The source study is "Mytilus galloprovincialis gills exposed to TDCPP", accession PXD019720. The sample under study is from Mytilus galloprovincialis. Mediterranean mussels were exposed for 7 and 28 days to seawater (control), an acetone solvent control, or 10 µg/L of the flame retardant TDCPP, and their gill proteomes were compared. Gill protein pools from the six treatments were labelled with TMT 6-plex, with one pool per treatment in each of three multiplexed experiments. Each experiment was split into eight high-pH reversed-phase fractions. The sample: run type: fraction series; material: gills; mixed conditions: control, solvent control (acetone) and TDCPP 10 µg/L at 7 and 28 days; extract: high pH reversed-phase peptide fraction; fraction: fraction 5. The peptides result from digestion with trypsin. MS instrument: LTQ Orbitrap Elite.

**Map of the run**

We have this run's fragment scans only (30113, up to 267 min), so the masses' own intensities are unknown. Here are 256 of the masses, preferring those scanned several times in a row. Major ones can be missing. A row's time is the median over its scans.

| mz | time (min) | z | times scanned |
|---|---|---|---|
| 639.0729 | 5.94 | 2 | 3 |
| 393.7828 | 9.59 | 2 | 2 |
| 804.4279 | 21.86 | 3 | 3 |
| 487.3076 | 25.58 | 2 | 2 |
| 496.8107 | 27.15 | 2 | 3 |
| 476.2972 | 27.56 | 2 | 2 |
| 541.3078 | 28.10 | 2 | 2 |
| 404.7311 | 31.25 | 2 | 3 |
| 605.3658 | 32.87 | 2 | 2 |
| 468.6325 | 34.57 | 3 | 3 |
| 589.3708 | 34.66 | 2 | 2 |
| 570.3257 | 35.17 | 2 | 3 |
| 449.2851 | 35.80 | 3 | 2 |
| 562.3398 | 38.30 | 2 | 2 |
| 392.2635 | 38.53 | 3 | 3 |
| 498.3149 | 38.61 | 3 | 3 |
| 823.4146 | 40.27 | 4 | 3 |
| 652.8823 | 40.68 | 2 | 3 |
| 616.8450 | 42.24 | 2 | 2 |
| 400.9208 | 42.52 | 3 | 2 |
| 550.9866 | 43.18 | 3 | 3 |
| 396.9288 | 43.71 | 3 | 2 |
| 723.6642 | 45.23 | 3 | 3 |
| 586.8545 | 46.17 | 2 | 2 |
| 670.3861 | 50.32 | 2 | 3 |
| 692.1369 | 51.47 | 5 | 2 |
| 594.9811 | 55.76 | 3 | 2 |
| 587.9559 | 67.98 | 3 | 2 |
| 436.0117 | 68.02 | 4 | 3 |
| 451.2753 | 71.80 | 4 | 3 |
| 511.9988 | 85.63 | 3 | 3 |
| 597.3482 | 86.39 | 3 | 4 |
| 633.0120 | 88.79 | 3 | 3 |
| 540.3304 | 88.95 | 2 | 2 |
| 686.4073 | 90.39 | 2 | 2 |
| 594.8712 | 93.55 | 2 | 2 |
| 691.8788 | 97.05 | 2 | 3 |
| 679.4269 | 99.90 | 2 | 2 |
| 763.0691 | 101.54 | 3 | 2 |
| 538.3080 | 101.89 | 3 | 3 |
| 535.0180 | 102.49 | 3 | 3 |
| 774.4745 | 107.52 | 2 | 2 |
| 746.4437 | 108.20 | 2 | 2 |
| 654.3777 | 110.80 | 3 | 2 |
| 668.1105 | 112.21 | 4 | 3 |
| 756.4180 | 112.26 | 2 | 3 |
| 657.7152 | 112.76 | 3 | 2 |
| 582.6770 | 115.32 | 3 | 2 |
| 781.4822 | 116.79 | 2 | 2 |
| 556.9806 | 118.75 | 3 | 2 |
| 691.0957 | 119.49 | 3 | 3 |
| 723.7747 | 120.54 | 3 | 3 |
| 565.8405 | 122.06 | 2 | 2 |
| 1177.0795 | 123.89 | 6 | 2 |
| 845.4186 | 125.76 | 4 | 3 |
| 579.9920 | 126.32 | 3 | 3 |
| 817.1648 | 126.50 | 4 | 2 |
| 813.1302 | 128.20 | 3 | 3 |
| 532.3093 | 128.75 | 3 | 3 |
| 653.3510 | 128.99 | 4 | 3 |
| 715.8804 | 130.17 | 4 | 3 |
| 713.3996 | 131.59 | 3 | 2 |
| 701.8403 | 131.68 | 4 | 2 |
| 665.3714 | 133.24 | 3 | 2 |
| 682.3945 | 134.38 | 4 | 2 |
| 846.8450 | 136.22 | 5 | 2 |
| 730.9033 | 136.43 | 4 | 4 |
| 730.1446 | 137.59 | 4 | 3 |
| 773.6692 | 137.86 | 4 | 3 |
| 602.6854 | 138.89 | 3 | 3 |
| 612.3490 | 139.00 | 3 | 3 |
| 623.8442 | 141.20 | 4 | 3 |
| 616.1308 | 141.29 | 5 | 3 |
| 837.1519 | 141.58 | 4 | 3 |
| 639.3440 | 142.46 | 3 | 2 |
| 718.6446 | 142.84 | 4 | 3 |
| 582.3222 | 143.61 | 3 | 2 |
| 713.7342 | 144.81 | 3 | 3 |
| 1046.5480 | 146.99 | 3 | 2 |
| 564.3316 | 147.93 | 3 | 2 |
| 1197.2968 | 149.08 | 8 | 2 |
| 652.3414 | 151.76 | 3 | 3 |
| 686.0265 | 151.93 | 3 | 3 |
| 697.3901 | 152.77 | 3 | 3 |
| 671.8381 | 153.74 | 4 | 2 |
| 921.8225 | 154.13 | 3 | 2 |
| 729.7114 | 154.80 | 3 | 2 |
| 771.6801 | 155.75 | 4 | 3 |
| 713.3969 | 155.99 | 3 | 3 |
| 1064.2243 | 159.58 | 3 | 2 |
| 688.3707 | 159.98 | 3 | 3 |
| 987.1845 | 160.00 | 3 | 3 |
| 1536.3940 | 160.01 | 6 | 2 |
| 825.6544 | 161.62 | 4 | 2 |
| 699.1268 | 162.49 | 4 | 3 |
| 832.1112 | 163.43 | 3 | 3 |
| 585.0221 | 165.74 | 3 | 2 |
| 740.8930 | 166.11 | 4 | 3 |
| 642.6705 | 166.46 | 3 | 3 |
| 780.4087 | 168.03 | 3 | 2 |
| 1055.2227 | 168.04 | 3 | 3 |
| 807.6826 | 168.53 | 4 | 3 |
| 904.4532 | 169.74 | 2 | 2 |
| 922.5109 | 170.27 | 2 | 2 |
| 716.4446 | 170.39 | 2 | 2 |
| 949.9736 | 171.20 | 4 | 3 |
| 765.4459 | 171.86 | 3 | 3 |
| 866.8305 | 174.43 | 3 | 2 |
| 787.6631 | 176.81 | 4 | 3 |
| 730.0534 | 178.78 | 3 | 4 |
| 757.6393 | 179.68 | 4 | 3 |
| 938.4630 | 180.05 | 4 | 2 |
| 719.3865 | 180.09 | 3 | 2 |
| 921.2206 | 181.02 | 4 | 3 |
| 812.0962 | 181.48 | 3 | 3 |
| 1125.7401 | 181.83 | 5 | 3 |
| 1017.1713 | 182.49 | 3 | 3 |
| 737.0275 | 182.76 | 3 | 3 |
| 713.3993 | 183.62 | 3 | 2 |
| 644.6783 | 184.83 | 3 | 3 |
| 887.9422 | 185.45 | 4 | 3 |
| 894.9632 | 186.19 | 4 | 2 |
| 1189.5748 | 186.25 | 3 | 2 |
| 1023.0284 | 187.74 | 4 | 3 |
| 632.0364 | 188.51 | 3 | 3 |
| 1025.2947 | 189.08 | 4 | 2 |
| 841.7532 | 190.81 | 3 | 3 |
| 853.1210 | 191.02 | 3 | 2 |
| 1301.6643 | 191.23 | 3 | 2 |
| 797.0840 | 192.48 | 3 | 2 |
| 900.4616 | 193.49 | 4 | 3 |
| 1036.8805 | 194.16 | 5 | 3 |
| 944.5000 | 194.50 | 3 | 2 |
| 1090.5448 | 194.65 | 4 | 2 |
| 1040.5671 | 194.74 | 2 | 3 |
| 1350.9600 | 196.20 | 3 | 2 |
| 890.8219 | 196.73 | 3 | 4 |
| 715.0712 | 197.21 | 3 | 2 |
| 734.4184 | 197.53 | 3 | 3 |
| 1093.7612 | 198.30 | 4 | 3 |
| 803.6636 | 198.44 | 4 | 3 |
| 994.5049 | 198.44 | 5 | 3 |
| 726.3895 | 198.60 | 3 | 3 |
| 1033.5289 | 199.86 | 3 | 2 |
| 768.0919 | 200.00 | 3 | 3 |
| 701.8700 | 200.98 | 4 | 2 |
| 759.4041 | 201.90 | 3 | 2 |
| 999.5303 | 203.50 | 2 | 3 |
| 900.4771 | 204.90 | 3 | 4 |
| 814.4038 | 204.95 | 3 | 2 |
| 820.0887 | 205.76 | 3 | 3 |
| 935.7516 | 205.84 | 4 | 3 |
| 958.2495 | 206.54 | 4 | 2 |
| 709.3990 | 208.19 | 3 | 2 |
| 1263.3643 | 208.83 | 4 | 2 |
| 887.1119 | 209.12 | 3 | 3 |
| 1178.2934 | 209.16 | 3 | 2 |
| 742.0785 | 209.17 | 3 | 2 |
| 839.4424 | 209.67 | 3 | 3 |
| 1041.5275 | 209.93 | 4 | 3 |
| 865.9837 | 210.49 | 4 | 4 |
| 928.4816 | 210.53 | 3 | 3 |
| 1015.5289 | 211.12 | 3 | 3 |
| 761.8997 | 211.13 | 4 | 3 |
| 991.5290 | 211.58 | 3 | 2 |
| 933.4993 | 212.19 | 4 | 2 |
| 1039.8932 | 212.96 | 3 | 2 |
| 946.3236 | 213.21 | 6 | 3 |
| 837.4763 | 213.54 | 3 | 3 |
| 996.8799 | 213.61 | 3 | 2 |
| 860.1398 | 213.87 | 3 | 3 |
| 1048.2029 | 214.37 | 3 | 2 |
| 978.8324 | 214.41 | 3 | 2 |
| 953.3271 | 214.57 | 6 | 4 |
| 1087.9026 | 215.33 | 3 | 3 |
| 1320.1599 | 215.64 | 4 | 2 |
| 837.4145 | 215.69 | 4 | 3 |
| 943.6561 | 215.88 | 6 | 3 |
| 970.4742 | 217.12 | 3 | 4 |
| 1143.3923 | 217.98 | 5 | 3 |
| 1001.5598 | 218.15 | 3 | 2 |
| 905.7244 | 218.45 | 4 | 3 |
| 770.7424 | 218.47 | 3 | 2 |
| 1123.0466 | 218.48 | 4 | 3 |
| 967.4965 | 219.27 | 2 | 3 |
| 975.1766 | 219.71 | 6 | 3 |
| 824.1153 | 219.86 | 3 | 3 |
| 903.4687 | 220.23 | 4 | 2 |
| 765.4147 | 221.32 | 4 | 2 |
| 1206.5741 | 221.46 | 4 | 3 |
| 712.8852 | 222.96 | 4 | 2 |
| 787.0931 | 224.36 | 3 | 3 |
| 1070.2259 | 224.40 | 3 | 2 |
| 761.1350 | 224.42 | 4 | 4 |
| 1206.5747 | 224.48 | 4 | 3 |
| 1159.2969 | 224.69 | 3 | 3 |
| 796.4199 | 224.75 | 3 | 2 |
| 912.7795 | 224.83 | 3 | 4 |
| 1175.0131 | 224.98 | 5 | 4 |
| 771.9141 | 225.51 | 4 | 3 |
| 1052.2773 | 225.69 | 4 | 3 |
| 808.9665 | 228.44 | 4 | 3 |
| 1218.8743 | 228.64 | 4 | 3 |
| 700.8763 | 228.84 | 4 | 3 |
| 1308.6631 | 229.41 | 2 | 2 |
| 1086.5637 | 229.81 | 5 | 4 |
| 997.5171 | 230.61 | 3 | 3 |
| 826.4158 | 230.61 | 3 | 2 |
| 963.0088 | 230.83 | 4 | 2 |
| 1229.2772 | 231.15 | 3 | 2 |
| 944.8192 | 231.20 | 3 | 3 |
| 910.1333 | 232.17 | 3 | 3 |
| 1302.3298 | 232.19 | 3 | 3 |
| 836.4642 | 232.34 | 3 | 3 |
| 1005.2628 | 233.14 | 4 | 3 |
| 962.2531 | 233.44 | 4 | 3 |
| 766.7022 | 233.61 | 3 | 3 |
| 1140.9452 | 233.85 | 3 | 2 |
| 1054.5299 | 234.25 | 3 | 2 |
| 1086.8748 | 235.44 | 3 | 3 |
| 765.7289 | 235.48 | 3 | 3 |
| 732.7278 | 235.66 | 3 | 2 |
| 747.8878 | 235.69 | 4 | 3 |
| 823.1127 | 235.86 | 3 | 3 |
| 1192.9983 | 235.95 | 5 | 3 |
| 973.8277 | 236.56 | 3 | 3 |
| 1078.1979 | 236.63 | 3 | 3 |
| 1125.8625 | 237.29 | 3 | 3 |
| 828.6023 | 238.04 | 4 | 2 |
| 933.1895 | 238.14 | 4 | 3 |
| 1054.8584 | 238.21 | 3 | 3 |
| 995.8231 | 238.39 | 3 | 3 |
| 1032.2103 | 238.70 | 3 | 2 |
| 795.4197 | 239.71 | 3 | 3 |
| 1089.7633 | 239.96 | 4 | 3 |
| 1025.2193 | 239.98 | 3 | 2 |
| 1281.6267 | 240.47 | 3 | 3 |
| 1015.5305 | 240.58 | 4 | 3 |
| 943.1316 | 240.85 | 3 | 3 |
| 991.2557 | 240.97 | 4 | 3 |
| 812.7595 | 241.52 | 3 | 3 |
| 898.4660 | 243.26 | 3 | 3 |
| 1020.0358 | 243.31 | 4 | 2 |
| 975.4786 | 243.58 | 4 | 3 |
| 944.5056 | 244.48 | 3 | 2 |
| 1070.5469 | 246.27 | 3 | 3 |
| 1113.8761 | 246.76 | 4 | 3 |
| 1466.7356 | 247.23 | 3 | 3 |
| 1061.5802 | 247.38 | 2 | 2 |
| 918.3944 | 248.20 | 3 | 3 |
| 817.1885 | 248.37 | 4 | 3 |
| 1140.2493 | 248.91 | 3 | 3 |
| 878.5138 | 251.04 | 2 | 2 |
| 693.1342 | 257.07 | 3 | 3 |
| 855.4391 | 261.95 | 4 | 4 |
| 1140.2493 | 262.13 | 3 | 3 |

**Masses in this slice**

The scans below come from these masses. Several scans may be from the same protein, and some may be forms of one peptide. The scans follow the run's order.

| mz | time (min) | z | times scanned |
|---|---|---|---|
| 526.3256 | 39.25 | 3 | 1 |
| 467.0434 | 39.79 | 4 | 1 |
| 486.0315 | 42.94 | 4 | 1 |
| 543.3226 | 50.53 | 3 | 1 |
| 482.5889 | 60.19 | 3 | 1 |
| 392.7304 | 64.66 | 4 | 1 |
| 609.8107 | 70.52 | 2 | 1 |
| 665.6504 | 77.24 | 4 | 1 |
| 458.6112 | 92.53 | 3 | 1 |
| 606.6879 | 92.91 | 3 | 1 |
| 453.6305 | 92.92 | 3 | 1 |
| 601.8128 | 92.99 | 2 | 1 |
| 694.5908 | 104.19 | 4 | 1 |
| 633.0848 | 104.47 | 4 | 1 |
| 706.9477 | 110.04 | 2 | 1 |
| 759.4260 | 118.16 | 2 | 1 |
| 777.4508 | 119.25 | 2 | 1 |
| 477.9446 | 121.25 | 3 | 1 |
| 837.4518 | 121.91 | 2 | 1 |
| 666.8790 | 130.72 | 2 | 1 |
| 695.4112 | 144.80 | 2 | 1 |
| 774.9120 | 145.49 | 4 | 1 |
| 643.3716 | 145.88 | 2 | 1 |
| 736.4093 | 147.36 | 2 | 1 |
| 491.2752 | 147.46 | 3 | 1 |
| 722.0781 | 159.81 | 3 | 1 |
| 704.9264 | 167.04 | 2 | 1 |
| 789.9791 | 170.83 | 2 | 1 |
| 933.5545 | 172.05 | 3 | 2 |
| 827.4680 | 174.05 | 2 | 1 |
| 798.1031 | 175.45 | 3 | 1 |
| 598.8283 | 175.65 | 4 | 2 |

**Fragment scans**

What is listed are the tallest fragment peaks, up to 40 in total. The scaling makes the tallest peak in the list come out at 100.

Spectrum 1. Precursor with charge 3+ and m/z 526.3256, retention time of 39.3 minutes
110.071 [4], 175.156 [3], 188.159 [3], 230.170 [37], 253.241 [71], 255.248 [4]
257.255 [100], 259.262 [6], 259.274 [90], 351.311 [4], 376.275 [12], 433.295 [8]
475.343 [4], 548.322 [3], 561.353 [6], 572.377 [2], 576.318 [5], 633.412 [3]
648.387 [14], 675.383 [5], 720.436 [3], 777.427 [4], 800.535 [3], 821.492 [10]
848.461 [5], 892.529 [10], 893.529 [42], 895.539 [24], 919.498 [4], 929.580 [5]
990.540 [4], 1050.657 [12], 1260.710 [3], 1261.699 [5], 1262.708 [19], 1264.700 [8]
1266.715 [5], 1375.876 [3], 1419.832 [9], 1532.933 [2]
Best hit: (tmt)-K(tmt)AAAESQGK(tmt), fairly confident, 90%
Ions assigned: cleaved tag (230.17); y4 (648.39); y1 (376.28); y2 (433.30); y3 (561.35); y6 (848.46); b5 (929.58); y7 (919.50); y5 (777.43); y8 (990.54); b4 (800.54)

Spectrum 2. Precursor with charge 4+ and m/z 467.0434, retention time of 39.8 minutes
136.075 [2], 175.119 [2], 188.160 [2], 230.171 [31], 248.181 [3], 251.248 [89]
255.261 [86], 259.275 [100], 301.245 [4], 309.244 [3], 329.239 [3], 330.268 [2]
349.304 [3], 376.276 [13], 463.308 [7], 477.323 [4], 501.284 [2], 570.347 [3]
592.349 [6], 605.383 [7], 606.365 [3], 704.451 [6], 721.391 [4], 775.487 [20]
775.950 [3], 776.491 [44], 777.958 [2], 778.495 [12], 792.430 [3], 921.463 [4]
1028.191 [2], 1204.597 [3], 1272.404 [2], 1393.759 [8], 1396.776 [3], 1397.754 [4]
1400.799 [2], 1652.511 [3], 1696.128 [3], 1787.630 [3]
Best hit: (tmt)-K(tmt)K(tmt)EAEESK(tmt), fairly confident, 85%; or (tmt)-K(tmt)K(tmt)AEDETK(tmt), doubtful, 5%
Different peptides fit this precursor.
Ions assigned for the leading candidate: cleaved tag (230.17); y1 (376.28); y2 (463.31); y3 (592.35); y6 (921.46); y4 (721.39); y5 (792.43)

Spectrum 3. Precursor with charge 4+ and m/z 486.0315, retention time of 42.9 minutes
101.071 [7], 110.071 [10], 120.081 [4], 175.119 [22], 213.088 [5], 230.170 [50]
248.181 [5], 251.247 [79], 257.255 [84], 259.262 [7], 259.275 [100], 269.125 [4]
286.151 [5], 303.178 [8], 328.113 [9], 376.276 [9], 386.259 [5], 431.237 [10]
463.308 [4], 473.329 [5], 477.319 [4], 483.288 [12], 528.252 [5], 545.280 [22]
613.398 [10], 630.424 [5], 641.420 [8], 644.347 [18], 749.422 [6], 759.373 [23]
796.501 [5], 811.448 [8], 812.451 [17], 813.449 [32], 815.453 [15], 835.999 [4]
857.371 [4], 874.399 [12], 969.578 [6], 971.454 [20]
Best hit: (tmt)-RGGLK(tmt)PDDVNQQR, confident, 99%
Ions assigned: cleaved tag (230.17); y6 (759.37); y1 (175.12); y4 (545.28); y8 (971.45); y5 (644.35); y7 (874.40); b3-NH3 (483.29); y3 (431.24); b4 (613.40); int. PDD (328.11); y2 (303.18); imm Q (101.07); y2-NH3 (286.15); y4-NH3 (528.25); b5-NH3^2+ (477.32); y7-NH3 (857.37)

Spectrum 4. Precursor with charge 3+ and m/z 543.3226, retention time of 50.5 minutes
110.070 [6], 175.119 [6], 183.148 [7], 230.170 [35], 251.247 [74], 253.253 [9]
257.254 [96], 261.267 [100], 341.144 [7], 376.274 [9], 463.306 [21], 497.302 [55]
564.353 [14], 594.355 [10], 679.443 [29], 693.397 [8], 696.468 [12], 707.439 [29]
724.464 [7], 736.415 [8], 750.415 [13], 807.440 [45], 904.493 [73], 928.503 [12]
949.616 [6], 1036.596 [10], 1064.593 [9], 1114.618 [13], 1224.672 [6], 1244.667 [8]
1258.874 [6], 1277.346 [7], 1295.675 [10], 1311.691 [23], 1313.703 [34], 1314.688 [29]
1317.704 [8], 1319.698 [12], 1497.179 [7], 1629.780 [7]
Best hit: (tmt)-GARPLPGGETSK(tmt), confident, 99%
Ions assigned: y7 (904.49); b3-NH3 (497.30); y6 (807.44); cleaved tag (230.17); b5-NH3 (707.44); y2 (463.31); y3 (564.35); y9 (1114.62); y5 (750.42); a5 (696.47); b4-NH3 (594.36); y1 (376.27); b9 (1064.59); y4 (693.40); int. PGGE (341.14); b5 (724.46)

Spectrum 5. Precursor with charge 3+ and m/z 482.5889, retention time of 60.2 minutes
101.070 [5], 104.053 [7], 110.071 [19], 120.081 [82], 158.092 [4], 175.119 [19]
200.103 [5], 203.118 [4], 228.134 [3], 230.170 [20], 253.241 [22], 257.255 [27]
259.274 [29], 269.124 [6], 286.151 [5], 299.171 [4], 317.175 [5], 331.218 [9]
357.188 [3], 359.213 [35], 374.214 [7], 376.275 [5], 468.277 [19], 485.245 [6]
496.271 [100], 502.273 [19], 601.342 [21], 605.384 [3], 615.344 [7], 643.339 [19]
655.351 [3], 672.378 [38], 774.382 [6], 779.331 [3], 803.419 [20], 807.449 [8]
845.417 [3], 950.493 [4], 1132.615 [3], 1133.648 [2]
Best hit: (tmt)-EHFMAVQAQR, confident, 99%
Ions assigned: b2 (496.27); imm F (120.08); y6 (672.38); b1 (359.21); y5 (601.34); y7 (803.42); cleaved tag (230.17); a2 (468.28); y4 (502.27); y1 (175.12); b3 (643.34); imm H (110.07); a1 (331.22); y3 (374.21); a3 (615.34); imm M (104.05); b4 (774.38); y4-NH3 (485.25); y2-NH3 (286.15); int. QA (200.10); imm Q (101.07); y8 (950.49); y1-NH3 (158.09); int. AVQ (299.17); y3-NH3 (357.19); y6-NH3 (655.35); int. VQ (228.13); b5 (845.42)

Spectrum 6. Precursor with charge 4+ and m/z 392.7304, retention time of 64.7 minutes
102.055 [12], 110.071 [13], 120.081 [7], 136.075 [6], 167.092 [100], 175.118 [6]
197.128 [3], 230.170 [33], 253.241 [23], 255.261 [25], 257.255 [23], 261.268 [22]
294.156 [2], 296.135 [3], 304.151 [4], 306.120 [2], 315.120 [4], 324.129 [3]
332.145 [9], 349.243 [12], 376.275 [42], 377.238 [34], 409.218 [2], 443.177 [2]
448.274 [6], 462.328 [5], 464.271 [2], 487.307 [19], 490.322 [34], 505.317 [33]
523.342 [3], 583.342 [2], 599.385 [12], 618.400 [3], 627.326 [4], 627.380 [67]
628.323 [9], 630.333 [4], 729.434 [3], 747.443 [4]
Best hit: (tmt)-FLHPANGPEK(tmt), leaning, 80%
Ions assigned: b3 (627.38); y1 (376.28); b1 (377.24); b2 (490.32); y2 (505.32); cleaved tag (230.17); y2-H2O (487.31); imm H (110.07); a3 (599.39); imm E (102.06); a1 (349.24); imm F (120.08); a2 (462.33)

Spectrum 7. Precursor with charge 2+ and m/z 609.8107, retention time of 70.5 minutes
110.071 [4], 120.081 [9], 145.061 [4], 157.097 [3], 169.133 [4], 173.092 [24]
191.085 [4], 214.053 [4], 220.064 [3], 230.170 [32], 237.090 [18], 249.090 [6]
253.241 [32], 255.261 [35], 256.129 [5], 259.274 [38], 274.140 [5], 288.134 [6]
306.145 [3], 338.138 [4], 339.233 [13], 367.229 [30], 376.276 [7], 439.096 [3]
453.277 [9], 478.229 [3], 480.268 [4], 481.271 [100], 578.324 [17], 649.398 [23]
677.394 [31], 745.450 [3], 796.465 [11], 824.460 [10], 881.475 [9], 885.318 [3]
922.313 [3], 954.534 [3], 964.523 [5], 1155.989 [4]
Best hit: (tmt)-HNPVFGTM(ox)A, confident, 99%
Ions assigned: b2 (481.27); cleaved tag (230.17); b4 (677.39); b1 (367.23); y2-CH4SO (173.09); a4 (649.40); y2 (237.09); b3 (578.32); a1 (339.23); a5 (796.47); b5 (824.46); a2 (453.28); imm F (120.08); b6 (881.48); int. FGT-H2O (288.13); int. TM(ox) (249.09); b7-H2O (964.52); y3-CH4SO (274.14); imm H (110.07); y3 (338.14); y5-CH4SO (478.23); int. FGT (306.15)

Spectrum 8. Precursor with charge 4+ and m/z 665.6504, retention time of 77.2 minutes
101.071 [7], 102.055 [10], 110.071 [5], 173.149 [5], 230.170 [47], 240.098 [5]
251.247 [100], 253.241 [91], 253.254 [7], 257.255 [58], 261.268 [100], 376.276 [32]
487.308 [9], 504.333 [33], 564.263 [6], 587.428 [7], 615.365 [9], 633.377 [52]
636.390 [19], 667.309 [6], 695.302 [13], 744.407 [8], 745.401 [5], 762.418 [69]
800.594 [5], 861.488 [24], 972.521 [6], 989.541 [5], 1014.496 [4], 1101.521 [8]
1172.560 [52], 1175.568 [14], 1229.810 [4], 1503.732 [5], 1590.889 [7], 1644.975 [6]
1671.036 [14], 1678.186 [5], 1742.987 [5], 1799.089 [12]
Best hit: (tmt)-K(tmt)VIK(tmt)QEQEQVEEQK(tmt), confident, 99%
Ions assigned: y4 (762.42); y3 (633.38); cleaved tag (230.17); y2 (504.33); y1 (376.28); y5 (861.49); b8 (1671.04); b9 (1799.09); imm E (102.06); y3-H2O (615.37); y2-NH3 (487.31); y4-H2O (744.41); b1 (587.43); imm Q (101.07); y6-NH3 (972.52); y4-NH3 (745.40); y6 (989.54); y10 (1503.73)

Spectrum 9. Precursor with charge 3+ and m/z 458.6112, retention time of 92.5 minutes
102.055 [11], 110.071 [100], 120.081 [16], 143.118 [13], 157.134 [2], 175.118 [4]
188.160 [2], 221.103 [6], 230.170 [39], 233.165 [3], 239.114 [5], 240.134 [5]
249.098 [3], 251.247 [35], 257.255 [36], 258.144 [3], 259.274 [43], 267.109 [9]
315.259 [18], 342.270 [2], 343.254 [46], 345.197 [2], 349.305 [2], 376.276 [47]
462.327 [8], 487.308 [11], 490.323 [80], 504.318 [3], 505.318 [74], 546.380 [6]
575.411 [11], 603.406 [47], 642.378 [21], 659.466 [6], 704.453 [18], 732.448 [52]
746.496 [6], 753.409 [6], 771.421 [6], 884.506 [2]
Best hit: (tmt)-IFLEHEK(tmt), confident, 99%
Ions assigned: imm H (110.07); b2 (490.32); y2 (505.32); b4 (732.45); y1 (376.28); b3 (603.41); b1 (343.25); cleaved tag (230.17); y3 (642.38); a1 (315.26); a4 (704.45); imm F (120.08); imm E (102.06); a3 (575.41); y2-H2O (487.31); int. EH (267.11); a2 (462.33); y4 (771.42); y4-H2O (753.41); int. EH-CO (239.11); int. EH-H2O (249.10); y5 (884.51)

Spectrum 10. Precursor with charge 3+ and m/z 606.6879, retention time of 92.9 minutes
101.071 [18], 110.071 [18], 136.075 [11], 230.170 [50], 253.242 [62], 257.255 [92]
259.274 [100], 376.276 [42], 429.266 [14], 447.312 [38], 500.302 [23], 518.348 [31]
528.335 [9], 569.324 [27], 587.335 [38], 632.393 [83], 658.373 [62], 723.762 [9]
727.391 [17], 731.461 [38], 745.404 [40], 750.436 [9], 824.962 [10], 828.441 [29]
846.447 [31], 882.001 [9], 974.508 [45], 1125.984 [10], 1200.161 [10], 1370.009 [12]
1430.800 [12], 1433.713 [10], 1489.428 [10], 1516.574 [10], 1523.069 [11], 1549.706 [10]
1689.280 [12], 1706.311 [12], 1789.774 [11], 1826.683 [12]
Best hit: (tmt)-QAASASTQLVNAAK(tmt), confident, 99%
Ions assigned: y4 (632.39); b5 (658.37); cleaved tag (230.17); b8 (974.51); y1 (376.28); b6 (745.40); y5 (731.46); y2 (447.31); b4 (587.34); y3 (518.35); b7 (846.45); b7-H2O (828.44); b4-H2O (569.32); b3 (500.30); imm Q (101.07); b6-H2O (727.39); b2 (429.27)

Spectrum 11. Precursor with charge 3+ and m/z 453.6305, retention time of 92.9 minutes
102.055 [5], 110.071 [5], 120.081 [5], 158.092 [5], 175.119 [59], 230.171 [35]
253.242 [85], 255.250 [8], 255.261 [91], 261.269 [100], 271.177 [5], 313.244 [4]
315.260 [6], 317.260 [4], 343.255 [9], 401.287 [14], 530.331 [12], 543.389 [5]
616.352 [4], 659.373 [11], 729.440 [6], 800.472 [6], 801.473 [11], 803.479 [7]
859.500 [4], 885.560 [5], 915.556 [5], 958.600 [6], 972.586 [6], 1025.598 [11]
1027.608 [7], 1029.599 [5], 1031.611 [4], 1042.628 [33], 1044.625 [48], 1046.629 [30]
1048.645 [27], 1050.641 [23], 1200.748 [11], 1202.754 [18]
Best hit: (tmt)-LK(tmt)EELIR, fairly confident, 95%
Ions assigned: y1 (175.12); cleaved tag (230.17); y3 (401.29); y4 (530.33); y5 (659.37); b1 (343.26); b4 (958.60); a1 (315.26); y1-NH3 (158.09); y2-NH3 (271.18); imm E (102.06)

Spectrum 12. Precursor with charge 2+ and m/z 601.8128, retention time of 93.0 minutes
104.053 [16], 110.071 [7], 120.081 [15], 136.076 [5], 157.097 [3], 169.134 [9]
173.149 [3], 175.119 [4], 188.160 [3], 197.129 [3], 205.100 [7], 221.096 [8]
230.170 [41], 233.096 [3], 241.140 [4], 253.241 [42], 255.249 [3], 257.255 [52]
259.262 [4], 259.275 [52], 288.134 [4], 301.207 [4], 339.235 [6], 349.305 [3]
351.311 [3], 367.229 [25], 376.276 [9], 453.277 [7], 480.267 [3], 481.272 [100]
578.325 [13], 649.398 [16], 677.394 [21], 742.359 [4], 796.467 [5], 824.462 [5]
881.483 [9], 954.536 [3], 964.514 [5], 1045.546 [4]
Relative to scan 7, the neutral mass is about 16.00 Da lighter. The peaks in common include scan 7's b1, b2, b3, b4, b5 and b6. Moved by the same mass: that scan's y2 to 221.10.
Best hit: (tmt)-HNPVFGTMA, confident, 99%
Ions assigned: b2 (481.27); cleaved tag (230.17); b1 (367.23); b4 (677.39); a4 (649.40); imm M (104.05); imm F (120.08); b3 (578.33); int. PV-CO (169.13); b6 (881.48); y2 (221.10); imm H (110.07); a2 (453.28); int. TM-CO (205.10); a1 (339.24); a5 (796.47); b7-H2O (964.51); b5 (824.46); int. PV (197.13); int. TM (233.10)

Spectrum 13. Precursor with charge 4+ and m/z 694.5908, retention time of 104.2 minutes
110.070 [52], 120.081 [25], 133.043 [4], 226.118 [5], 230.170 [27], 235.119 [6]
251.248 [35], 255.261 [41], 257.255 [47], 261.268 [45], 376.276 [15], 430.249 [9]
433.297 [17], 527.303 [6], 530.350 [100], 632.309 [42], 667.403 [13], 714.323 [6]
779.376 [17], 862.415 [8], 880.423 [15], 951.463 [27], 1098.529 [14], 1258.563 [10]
Best hit: (tmt)-DATDFTAFC(cam)HPQTC(cam)QVHPGK(tmt), confident, 99%
Ions assigned: y3 (530.35); imm H (110.07); b4 (632.31); b7 (951.46); cleaved tag (230.17); imm F (120.08); b5 (779.38); y2 (433.30); b6 (880.42); y1 (376.28); b8 (1098.53); y4 (667.40); b9 (1258.56); b6-H2O (862.42); int. PQTC(cam)QV (714.32); int. HP (235.12); int. PQ (226.12); imm C(cam) (133.04)

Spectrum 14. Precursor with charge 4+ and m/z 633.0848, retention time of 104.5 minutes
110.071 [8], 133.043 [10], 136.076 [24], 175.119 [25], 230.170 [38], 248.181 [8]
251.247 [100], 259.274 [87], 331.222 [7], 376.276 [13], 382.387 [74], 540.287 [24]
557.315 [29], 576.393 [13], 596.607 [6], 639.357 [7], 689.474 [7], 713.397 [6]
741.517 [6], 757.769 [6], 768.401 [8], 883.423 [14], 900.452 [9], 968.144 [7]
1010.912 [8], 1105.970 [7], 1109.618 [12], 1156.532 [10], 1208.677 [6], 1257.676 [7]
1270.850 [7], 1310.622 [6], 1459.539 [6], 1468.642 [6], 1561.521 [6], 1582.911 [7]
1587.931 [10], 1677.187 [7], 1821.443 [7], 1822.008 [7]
Best hit: (tmt)-FK(tmt)SGSEYVC(cam)IDEVPERR, fairly confident, 90%
Ions assigned: cleaved tag (230.17); y4 (557.32); y1 (175.12); y4-NH3 (540.29); imm Y (136.08); y7-NH3 (883.42); imm C(cam) (133.04); y9-NH3 (1156.53); y7 (900.45); y6-NH3 (768.40); y5-NH3 (639.36); b7 (1257.68); y2 (331.22)

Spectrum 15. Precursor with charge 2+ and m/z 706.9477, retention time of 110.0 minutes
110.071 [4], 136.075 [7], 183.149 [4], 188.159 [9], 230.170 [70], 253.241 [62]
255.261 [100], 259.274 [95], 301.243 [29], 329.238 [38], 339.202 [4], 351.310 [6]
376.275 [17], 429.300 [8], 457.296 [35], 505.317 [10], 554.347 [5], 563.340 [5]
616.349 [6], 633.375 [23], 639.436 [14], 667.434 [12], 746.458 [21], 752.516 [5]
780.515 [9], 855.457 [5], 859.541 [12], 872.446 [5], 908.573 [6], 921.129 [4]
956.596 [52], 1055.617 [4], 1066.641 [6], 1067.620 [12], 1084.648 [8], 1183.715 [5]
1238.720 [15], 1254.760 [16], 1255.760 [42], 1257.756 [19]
Best hit: (tmt)-VQPLLQEK(tmt), confident, 99%
Ions assigned: cleaved tag (230.17); y6 (956.60); b1 (329.24); b2 (457.30); a1 (301.24); y3 (633.38); y4 (746.46); y1 (376.28); a4 (639.44); b4 (667.43); y7-NH3 (1067.62); y5 (859.54); y2 (505.32); b5 (780.52); y7 (1084.65); a2 (429.30); y7-H2O (1066.64); y3-NH3 (616.35); b6 (908.57); a5 (752.52); b3 (554.35); int. QPL (339.20)

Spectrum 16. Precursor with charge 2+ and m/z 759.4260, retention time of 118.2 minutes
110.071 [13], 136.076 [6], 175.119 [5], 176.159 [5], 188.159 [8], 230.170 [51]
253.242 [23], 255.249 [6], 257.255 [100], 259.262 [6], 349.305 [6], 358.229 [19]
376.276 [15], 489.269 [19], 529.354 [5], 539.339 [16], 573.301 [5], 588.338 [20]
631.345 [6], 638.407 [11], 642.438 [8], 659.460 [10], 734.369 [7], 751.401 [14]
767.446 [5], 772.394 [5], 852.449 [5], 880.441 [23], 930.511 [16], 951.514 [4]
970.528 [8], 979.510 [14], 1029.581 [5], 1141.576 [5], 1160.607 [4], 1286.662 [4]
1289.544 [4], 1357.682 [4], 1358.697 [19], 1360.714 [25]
Best hit: (tmt)-TIFC(cam)EVYK(tmt), leaning, 70%
Ions assigned: cleaved tag (230.17); b5 (880.44); y2 (539.34); y1 (376.28); b6 (979.51); b4 (751.40); y3 (638.41); imm Y (136.08); y4 (767.45); a5 (852.45); a6 (951.51)

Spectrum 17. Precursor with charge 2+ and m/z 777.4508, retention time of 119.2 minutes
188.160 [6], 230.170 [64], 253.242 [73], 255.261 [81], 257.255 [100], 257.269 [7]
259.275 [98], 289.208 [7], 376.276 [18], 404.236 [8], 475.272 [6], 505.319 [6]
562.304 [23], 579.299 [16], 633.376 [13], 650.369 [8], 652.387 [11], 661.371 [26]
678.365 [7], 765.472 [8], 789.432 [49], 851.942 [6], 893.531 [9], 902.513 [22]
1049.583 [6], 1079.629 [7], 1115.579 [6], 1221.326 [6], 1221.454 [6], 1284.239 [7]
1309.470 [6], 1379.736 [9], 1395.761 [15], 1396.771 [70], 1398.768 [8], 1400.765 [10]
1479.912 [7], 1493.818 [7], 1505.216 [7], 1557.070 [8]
Best hit: (tmt)-SSASVQLFEK(tmt), confident, 99%
Ions assigned: cleaved tag (230.17); b6 (789.43); b5 (661.37); b4 (562.30); b7 (902.51); y1 (376.28); a5 (633.38); y3 (652.39); y5 (893.53); b2 (404.24); y4 (765.47); a1 (289.21); y7 (1079.63); b8 (1049.58); y2 (505.32); b3 (475.27)

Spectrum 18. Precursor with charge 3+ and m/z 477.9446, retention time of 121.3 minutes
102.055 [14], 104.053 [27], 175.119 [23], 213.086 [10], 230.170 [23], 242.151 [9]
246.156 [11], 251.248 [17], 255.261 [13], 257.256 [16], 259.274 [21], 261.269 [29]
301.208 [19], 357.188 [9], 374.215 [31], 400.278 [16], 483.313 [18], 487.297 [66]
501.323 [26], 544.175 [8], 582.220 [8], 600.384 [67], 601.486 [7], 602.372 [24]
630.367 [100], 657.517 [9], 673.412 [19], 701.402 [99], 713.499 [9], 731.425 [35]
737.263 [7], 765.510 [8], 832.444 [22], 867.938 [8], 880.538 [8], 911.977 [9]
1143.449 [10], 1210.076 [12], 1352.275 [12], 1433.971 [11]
Best hit: (tmt)-AVTEAMLIQAR, confident, 99%
Ions assigned: b4 (630.37); b5 (701.40); y5 (600.38); y4 (487.30); y6 (731.43); y3 (374.22); imm M (104.05); b3 (501.32); a4 (602.37); cleaved tag (230.17); y1 (175.12); b6 (832.44); b1 (301.21); a5 (673.41); b3-H2O (483.31); b2 (400.28); imm E (102.06); y2 (246.16); y3-NH3 (357.19); int. IQ (242.15)

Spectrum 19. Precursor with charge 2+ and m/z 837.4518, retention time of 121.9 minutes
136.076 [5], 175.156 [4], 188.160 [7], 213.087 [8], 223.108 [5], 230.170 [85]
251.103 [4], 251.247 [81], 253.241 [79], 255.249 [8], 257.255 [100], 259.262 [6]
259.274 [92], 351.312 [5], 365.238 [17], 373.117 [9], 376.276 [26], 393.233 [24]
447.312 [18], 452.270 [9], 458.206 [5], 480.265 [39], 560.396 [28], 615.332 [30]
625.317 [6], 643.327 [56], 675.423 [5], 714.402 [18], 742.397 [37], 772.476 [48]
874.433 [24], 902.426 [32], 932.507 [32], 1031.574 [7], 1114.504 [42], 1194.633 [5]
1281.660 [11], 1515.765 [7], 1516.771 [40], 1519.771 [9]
Best hit: (tmt)-YSYVC(cam)PDIAK(tmt), confident, 99%
Ions assigned: cleaved tag (230.17); b3 (643.33); y5 (772.48); b7 (1114.50); b2 (480.27); b4 (742.40); b5 (902.43); y6 (932.51); a3 (615.33); y3 (560.40); y1 (376.28); b1 (393.23); a5 (874.43); a4 (714.40); y2 (447.31); a1 (365.24); y9 (1281.66); a2 (452.27); int. C(cam)PD (373.12); int. PD (213.09); y7 (1031.57); b3-H2O (625.32); imm Y (136.08); int. SY-CO (223.11); y4 (675.42); y8 (1194.63); int. SY (251.10)

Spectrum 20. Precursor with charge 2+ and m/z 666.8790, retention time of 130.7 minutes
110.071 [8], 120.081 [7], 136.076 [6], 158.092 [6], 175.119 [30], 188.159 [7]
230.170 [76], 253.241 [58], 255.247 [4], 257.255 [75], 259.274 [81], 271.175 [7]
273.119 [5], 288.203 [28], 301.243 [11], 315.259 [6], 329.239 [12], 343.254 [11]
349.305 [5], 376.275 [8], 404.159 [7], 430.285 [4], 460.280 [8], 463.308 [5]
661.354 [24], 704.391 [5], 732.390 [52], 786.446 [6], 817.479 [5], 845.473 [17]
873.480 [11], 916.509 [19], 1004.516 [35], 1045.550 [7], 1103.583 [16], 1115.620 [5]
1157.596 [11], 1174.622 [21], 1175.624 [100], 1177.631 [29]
Best hit: (tmt)-VMSNALAELR, confident, 99%
Ions assigned: cleaved tag (230.17); b5 (732.39); y9 (1004.52); y1 (175.12); y2 (288.20); b4 (661.35); b7 (916.51); b6 (845.47); b1 (329.24); a1 (301.24); y8 (873.48); b2 (460.28); b8 (1045.55); int. MSNA (404.16); y2-NH3 (271.18); y1-NH3 (158.09); y7 (786.45); a6 (817.48); int. SNA (273.12); a5 (704.39)

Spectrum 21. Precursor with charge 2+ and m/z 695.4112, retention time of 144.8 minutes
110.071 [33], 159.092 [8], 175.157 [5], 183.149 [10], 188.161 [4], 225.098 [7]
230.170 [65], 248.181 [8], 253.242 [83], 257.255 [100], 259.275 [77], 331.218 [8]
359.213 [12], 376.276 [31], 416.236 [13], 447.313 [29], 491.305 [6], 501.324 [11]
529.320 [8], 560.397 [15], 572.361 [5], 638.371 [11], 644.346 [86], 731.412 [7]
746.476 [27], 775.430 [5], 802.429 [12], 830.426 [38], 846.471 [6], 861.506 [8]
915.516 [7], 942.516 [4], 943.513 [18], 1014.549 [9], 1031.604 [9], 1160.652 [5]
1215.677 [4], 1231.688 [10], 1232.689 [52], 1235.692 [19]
Best hit: (tmt)-EGLDWIAK(tmt), confident, 99%
Ions assigned: b4 (644.35); cleaved tag (230.17); b5 (830.43); y1 (376.28); y2 (447.31); y4 (746.48); b6 (943.51); y3 (560.40); b2 (416.24); b1 (359.21); a5 (802.43); a3 (501.32); b7 (1014.55); y7 (1031.60); a1 (331.22); b3 (529.32); y5 (861.51); imm W (159.09); a6 (915.52)

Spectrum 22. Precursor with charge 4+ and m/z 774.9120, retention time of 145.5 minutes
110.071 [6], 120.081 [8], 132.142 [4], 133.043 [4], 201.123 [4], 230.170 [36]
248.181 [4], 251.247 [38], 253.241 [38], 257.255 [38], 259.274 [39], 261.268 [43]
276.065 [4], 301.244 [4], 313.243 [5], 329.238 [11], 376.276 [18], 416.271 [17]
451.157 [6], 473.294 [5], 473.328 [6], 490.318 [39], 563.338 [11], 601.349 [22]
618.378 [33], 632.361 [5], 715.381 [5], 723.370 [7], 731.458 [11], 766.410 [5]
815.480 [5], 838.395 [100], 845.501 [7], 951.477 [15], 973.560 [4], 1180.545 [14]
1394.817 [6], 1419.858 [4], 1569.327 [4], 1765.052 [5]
Best hit: (tmt)-VSFC(cam)DINDEGGK(tmt)ETLQNLQNK(tmt), confident, 99%
Ions assigned: b5 (838.40); y2 (490.32); cleaved tag (230.17); y3 (618.38); y3-NH3 (601.35); y1 (376.28); b2 (416.27); b6 (951.48); b8 (1180.55); b3 (563.34); y4 (731.46); b1 (329.24); imm F (120.08); b4 (723.37); y5 (845.50); y2-NH3 (473.29); a1 (301.24); int. C(cam)D (276.07); imm C(cam) (133.04); y6 (973.56)

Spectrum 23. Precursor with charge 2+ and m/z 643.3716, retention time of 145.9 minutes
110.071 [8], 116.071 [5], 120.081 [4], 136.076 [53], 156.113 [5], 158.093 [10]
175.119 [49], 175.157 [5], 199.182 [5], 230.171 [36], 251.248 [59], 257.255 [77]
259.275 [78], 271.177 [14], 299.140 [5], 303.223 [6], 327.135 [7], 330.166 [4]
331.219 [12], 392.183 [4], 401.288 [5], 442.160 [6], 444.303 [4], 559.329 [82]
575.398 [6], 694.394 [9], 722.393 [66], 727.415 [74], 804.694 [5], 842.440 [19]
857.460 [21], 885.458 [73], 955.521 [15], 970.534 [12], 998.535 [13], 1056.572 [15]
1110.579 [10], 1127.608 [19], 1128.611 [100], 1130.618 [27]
Best hit: (tmt)-TLDYYLLR, confident, 99%
Ions assigned: b3 (559.33); y5 (727.42); b5 (885.46); b4 (722.39); imm Y (136.08); y1 (175.12); cleaved tag (230.17); a5 (857.46); y6 (842.44); y7 (955.52); y2-NH3 (271.18); b6 (998.54); b1 (331.22); y1-NH3 (158.09); a4 (694.39); int. YY (327.14); a1 (303.22); int. DYY (442.16); y3 (401.29); int. YY-CO (299.14); b2 (444.30); int. LDY (392.18)

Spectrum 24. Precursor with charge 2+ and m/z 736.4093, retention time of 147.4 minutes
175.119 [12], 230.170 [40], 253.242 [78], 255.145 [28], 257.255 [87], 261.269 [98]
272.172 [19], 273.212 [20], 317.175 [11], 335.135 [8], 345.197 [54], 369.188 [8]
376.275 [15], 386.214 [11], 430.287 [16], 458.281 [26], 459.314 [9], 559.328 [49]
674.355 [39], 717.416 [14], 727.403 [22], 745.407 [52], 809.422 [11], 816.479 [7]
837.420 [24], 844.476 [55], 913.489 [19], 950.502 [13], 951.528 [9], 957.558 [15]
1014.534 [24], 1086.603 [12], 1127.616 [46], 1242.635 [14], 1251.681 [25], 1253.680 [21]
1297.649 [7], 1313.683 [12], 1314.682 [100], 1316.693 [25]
Best hit: (tmt)-DITWVIENPR, confident, 99%
Ions assigned: b5 (844.48); b1 (345.20); b4 (745.41); b3 (559.33); y9 (1127.62); cleaved tag (230.17); y2-NH3 (255.15); b2 (458.28); y8 (1014.53); y6 (727.40); y2 (272.17); y7 (913.49); a2 (430.29); b6 (957.56); a4 (717.42); b7 (1086.60); y1 (175.12); y3 (386.21); y3-NH3 (369.19); a5 (816.48)

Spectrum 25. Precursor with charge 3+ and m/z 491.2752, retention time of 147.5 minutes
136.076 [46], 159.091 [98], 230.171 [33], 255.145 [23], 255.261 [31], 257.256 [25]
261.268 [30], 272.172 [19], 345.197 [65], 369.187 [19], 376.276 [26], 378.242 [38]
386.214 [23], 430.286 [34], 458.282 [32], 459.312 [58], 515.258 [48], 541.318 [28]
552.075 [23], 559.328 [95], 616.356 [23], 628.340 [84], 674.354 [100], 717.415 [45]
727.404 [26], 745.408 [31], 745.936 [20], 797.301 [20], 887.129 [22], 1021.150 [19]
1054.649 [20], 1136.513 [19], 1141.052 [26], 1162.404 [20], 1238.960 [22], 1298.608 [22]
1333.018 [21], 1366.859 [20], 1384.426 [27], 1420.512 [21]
The same neutral mass as scan 24, in a different charge state and at about the same time. Shared peaks include scan 24's b1, b2, b3, b4, y2, y3 and y6.
Best hit: (tmt)-DITWVIENPR, confident, 99%
Ions assigned: imm W (159.09); b3 (559.33); y5 (628.34); b1 (345.20); y4 (515.26); a4 (717.42); a2 (430.29); cleaved tag (230.17); b2 (458.28); b4 (745.41); b3-H2O (541.32); y6 (727.40); y3 (386.21); y2-NH3 (255.15); y3-NH3 (369.19); y2 (272.17)

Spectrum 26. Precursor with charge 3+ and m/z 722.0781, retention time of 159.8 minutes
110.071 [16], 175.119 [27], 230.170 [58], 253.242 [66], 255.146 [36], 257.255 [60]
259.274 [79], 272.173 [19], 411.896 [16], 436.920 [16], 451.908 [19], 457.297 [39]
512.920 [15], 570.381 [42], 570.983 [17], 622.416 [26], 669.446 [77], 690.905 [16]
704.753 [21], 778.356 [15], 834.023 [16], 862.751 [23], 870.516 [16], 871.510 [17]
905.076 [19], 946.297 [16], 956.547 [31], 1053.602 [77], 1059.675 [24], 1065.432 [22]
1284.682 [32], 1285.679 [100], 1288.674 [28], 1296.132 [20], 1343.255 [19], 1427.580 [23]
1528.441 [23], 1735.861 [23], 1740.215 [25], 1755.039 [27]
Best hit: (tmt)-NLIVPTEDPSGQSIVLPR, fairly confident, 90%
Ions assigned: y10 (1053.60); b4 (669.45); cleaved tag (230.17); b3 (570.38); b2 (457.30); y2-NH3 (255.15); y9 (956.55); y1 (175.12); y2 (272.17)

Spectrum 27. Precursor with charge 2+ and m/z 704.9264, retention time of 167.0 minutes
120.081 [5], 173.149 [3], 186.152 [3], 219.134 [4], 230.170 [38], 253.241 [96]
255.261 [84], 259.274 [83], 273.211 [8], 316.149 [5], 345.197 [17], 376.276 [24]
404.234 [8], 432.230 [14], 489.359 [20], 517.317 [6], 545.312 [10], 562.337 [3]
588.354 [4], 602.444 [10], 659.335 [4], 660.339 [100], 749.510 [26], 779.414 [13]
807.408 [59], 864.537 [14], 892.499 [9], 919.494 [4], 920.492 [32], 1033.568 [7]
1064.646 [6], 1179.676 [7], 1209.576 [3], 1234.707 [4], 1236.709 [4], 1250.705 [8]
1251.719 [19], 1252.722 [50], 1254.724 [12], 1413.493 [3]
Best hit: (tmt)-DSLDFILK(tmt), confident, 99%
Ions assigned: b4 (660.34); b5 (807.41); cleaved tag (230.17); b6 (920.49); y4 (749.51); y1 (376.28); y2 (489.36); b1 (345.20); b2 (432.23); y5 (864.54); a5 (779.41); y3 (602.44); b3 (545.31); a6 (892.50); a2 (404.23); b7 (1033.57); a3 (517.32); y7 (1064.65); int. SLD (316.15); imm F (120.08)

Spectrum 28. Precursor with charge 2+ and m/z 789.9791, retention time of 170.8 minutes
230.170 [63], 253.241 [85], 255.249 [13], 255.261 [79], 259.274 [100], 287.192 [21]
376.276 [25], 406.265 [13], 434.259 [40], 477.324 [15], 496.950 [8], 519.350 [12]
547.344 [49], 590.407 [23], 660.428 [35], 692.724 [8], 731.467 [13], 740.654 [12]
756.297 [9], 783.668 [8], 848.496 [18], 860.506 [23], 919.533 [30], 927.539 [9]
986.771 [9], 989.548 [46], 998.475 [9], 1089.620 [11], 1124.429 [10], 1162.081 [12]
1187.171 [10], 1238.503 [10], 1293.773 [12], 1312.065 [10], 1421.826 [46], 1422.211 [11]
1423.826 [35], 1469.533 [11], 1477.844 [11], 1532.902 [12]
Best hit: (tmt)-GFLLAEELTK(tmt), confident, 99%
Ions assigned: cleaved tag (230.17); b3 (547.34); b7 (989.55); b2 (434.26); b4 (660.43); y6 (919.53); y1 (376.28); b6 (860.51); y3 (590.41); b1 (287.19); y5 (848.50); y2 (477.32); a2 (406.27); b5 (731.47); a3 (519.35)

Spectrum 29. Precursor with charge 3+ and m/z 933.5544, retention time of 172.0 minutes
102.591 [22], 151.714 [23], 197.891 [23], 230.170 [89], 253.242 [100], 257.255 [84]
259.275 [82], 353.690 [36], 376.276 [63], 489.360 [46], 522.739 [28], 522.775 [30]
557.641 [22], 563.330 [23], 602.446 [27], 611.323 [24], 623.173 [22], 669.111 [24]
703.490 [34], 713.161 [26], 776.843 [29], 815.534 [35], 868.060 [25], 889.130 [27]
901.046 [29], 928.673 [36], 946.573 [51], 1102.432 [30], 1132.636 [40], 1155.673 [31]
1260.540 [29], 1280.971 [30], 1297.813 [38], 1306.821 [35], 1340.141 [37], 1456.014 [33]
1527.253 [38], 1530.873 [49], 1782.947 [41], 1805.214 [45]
Best hit: (tmt)-DLK(tmt)PENILLATDANETLIK(tmt), confident, 99%
Ions assigned: cleaved tag (230.17); y1 (376.28); y6 (946.57); y12 (1530.87); y2 (489.36); y8 (1132.64); b3 (815.53); y4 (703.49); b6 (1155.67); y3 (602.45)

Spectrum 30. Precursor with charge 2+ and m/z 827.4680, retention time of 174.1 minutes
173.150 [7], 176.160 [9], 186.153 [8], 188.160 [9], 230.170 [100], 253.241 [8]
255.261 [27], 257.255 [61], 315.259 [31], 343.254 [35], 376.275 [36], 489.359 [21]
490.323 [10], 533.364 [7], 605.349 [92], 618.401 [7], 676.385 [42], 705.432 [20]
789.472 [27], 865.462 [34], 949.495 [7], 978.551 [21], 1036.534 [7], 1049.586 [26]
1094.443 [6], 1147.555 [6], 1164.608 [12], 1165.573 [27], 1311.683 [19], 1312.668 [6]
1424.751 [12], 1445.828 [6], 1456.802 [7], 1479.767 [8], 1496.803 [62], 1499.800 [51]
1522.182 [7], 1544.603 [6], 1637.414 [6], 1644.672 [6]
Best hit: (tmt)-LFDAIC(cam)SEIK(tmt), confident, 99%
Ions assigned: cleaved tag (230.17); b3 (605.35); b4 (676.39); y1 (376.28); b1 (343.25); y5 (865.46); a1 (315.26); b5 (789.47); b8 (1165.57); y7 (1049.59); y6 (978.55); y2 (489.36); y4 (705.43); y9 (1311.68); y8 (1164.61); b2 (490.32); b7 (1036.53); b6 (949.50); y3 (618.40); b8-H2O (1147.56)

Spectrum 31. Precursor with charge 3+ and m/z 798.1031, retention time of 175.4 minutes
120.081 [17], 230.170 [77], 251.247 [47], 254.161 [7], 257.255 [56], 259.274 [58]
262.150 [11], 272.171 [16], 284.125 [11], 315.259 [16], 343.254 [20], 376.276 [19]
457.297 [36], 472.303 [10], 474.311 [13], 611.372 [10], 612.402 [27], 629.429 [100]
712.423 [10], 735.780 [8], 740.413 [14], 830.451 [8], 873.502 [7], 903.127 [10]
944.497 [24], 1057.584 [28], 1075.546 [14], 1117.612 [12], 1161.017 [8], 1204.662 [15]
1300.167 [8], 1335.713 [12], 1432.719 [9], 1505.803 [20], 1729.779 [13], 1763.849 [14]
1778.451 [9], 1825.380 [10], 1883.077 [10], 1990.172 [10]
Best hit: (tmt)-INPGEFGLFLSDEDPRK(tmt), confident, 99%
Ions assigned: y3 (629.43); cleaved tag (230.17); b2 (457.30); b8 (1057.58); y3-NH3 (612.40); b7 (944.50); b1 (343.25); y11 (1505.80); y1 (376.28); imm F (120.08); a1 (315.26); b9 (1204.66); b14 (1763.85); b5 (740.41); y7 (1075.55); y9 (1335.71); int. PGE (284.13); b4 (611.37); a5 (712.42); int. PR (254.16); y5 (873.50)

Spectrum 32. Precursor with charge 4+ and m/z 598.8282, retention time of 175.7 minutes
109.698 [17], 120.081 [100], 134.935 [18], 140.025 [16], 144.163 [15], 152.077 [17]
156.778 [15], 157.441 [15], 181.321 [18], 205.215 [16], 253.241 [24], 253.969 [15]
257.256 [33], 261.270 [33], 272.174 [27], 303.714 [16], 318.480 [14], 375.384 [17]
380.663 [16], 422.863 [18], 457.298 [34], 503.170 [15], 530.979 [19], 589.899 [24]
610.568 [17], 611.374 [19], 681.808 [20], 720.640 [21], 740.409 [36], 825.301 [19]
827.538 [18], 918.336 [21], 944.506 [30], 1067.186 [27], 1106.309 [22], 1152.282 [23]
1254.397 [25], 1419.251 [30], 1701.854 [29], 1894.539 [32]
Same neutral mass as scan 31, at another charge and at about the same time. Recurring here: scan 31's b2, b4, b5 and b7.
Best hit: (tmt)-INPGEFGLFLSDEDPRK(tmt), fairly confident, 90%
Ions assigned: imm F (120.08); b5 (740.41); b2 (457.30); b7 (944.51); b4 (611.37)

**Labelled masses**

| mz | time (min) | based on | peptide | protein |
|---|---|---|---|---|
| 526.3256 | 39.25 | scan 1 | (tmt)-K(tmt)AAAESQGK(tmt) | Ubiquitin carboxyl-terminal hydrolase (A0A8B6DLY5) |
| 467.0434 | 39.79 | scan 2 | (tmt)-K(tmt)K(tmt)EAEESK(tmt) | Cilia- and flagella-associated protein 45 (A0A8B6EZW6) |
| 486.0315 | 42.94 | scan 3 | (tmt)-RGGLK(tmt)PDDVNQQR | Staphylococcal nuclease domain-containing protein 1 (A0A8B6CGD1) |
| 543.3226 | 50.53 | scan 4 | (tmt)-GARPLPGGETSK(tmt) | Staphylococcal nuclease domain-containing protein 1 (A0A8B6CGD1) |
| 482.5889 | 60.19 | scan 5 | (tmt)-EHFMAVQAQR | Cilia- and flagella-associated protein 45 (A0A8B6EZW6) |
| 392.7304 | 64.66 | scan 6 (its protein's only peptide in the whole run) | (tmt)-FLHPANGPEK(tmt) (uncertain) | Peptidase A2 domain-containing protein (A0A8B6E390), if the peptide is right (rests on one peptide) |
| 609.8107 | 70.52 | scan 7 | (tmt)-HNPVFGTM(ox)A | Actin-related protein 3 (A0A8B6HDJ4) |
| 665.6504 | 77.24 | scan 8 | (tmt)-K(tmt)VIK(tmt)QEQEQVEEQK(tmt) | Cilia- and flagella-associated protein 45 (A0A8B6EZW6) |
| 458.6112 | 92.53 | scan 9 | (tmt)-IFLEHEK(tmt) | Talin (A0A8B6F0P5) |
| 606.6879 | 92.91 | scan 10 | (tmt)-QAASASTQLVNAAK(tmt) | Talin (A0A8B6F0P5) |
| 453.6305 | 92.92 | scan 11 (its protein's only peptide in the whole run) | (tmt)-LK(tmt)EELIR | LEM domain-containing protein (A0A8B6C2F3) (rests on one peptide) |
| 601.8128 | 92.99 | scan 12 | (tmt)-HNPVFGTMA | Actin-related protein 3 (A0A8B6HDJ4) |
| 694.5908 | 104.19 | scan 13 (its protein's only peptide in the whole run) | (tmt)-DATDFTAFC(cam)HPQTC(cam)QVHPGK(tmt) | Tripartite motif-containing protein 2/3 (A0A8B6E6E7) (rests on one peptide) |
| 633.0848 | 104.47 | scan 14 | (tmt)-FK(tmt)SGSEYVC(cam)IDEVPERR | Short-chain collagen C4-like (A0A8B6DAM8) |
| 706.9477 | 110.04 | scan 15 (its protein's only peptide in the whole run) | (tmt)-VQPLLQEK(tmt) | Prefoldin alpha subunit (A0A8B6E471) (rests on one peptide) |
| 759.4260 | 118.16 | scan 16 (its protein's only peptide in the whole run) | (tmt)-TIFC(cam)EVYK(tmt) (uncertain) | Gamma-aminobutyric acid type B receptor subunit 2 (A0A8B6BIQ1), if the peptide is right (rests on one peptide) |
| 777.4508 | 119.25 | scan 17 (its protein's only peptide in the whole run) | (tmt)-SSASVQLFEK(tmt) | B box-type domain-containing protein (A0A8B6DGF2) (rests on one peptide) |
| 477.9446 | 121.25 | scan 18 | (tmt)-AVTEAMLIQAR | Cilia- and flagella-associated protein 45 (A0A8B6EZW6) |
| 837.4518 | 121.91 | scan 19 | (tmt)-YSYVC(cam)PDIAK(tmt) | Actin-related protein 3 (A0A8B6HDJ4) |
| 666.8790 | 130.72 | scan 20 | (tmt)-VMSNALAELR | Talin (A0A8B6F0P5) |
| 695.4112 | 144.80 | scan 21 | (tmt)-EGLDWIAK(tmt) | ADP-ribosylation factor-like protein 3 (A0A8B6ELF4) |
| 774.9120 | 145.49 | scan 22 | (tmt)-VSFC(cam)DINDEGGK(tmt)ETLQNLQNK(tmt) | 15-hydroxyprostaglandin dehydrogenase [NAD(+)] (A0A8B6E0Z9) |
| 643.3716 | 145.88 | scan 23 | (tmt)-TLDYYLLR | Talin (A0A8B6F0P5) |
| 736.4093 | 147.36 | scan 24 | (tmt)-DITWVIENPR | Staphylococcal nuclease domain-containing protein 1 (A0A8B6CGD1) |
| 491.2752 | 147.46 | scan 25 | (tmt)-DITWVIENPR | Staphylococcal nuclease domain-containing protein 1 (A0A8B6CGD1) |
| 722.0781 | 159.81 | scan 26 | (tmt)-NLIVPTEDPSGQSIVLPR | Cilia- and flagella-associated protein 45 (A0A8B6EZW6) |
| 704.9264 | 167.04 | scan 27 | (tmt)-DSLDFILK(tmt) | Uncharacterized protein (A0A8B6GU24) |
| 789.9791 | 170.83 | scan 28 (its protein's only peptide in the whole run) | (tmt)-GFLLAEELTK(tmt) | EF-hand domain-containing protein (A0A8B6ETD0) (rests on one peptide) |
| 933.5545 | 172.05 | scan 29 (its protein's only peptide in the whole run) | (tmt)-DLK(tmt)PENILLATDANETLIK(tmt) | Serine/threonine-protein kinase Chk2 (A0A8B6BTP5) (rests on one peptide) |
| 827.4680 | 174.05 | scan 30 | (tmt)-LFDAIC(cam)SEIK(tmt) | Short-chain collagen C4-like (A0A8B6DAM8) |
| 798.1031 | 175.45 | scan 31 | (tmt)-INPGEFGLFLSDEDPRK(tmt) | Talin (A0A8B6F0P5) |
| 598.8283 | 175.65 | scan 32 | (tmt)-INPGEFGLFLSDEDPRK(tmt) | Talin (A0A8B6F0P5) |

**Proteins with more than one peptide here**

- Scans 2, 5, 8, 18 and 26: 5 peptides of Cilia- and flagella-associated protein 45 (MGAL_10B036346, A0A8B6EZW6). These scans cover residues 99-116, 336-349, 414-421, 424-434 and 442-451 of its 560 residues.
- Scans 3, 4, 24 and 25: 3 peptides of Staphylococcal nuclease domain-containing protein 1 (MGAL_10B092222A, A0A8B6CGD1). These scans cover residues 189-201, 227-236 and 610-621 of its 955 residues.
- Scans 7, 12 and 19: 2 peptides of Actin-related protein 3 (MGAL_10B075823, A0A8B6HDJ4). These scans cover residues 238-247 and 417-425 of its 425 residues.
- Scans 9, 10, 20, 23, 31 and 32: 5 peptides of Talin (MGAL_10B081162, A0A8B6F0P5). These scans cover residues 46-62, 71-78, 283-289, 937-950 and 1039-1048 of its 1510 residues.
- Scans 14 and 30: 2 peptides of Short-chain collagen C4-like (MGAL_10B064882, A0A8B6DAM8). These scans cover residues 31-40 and 178-194 of its 235 residues.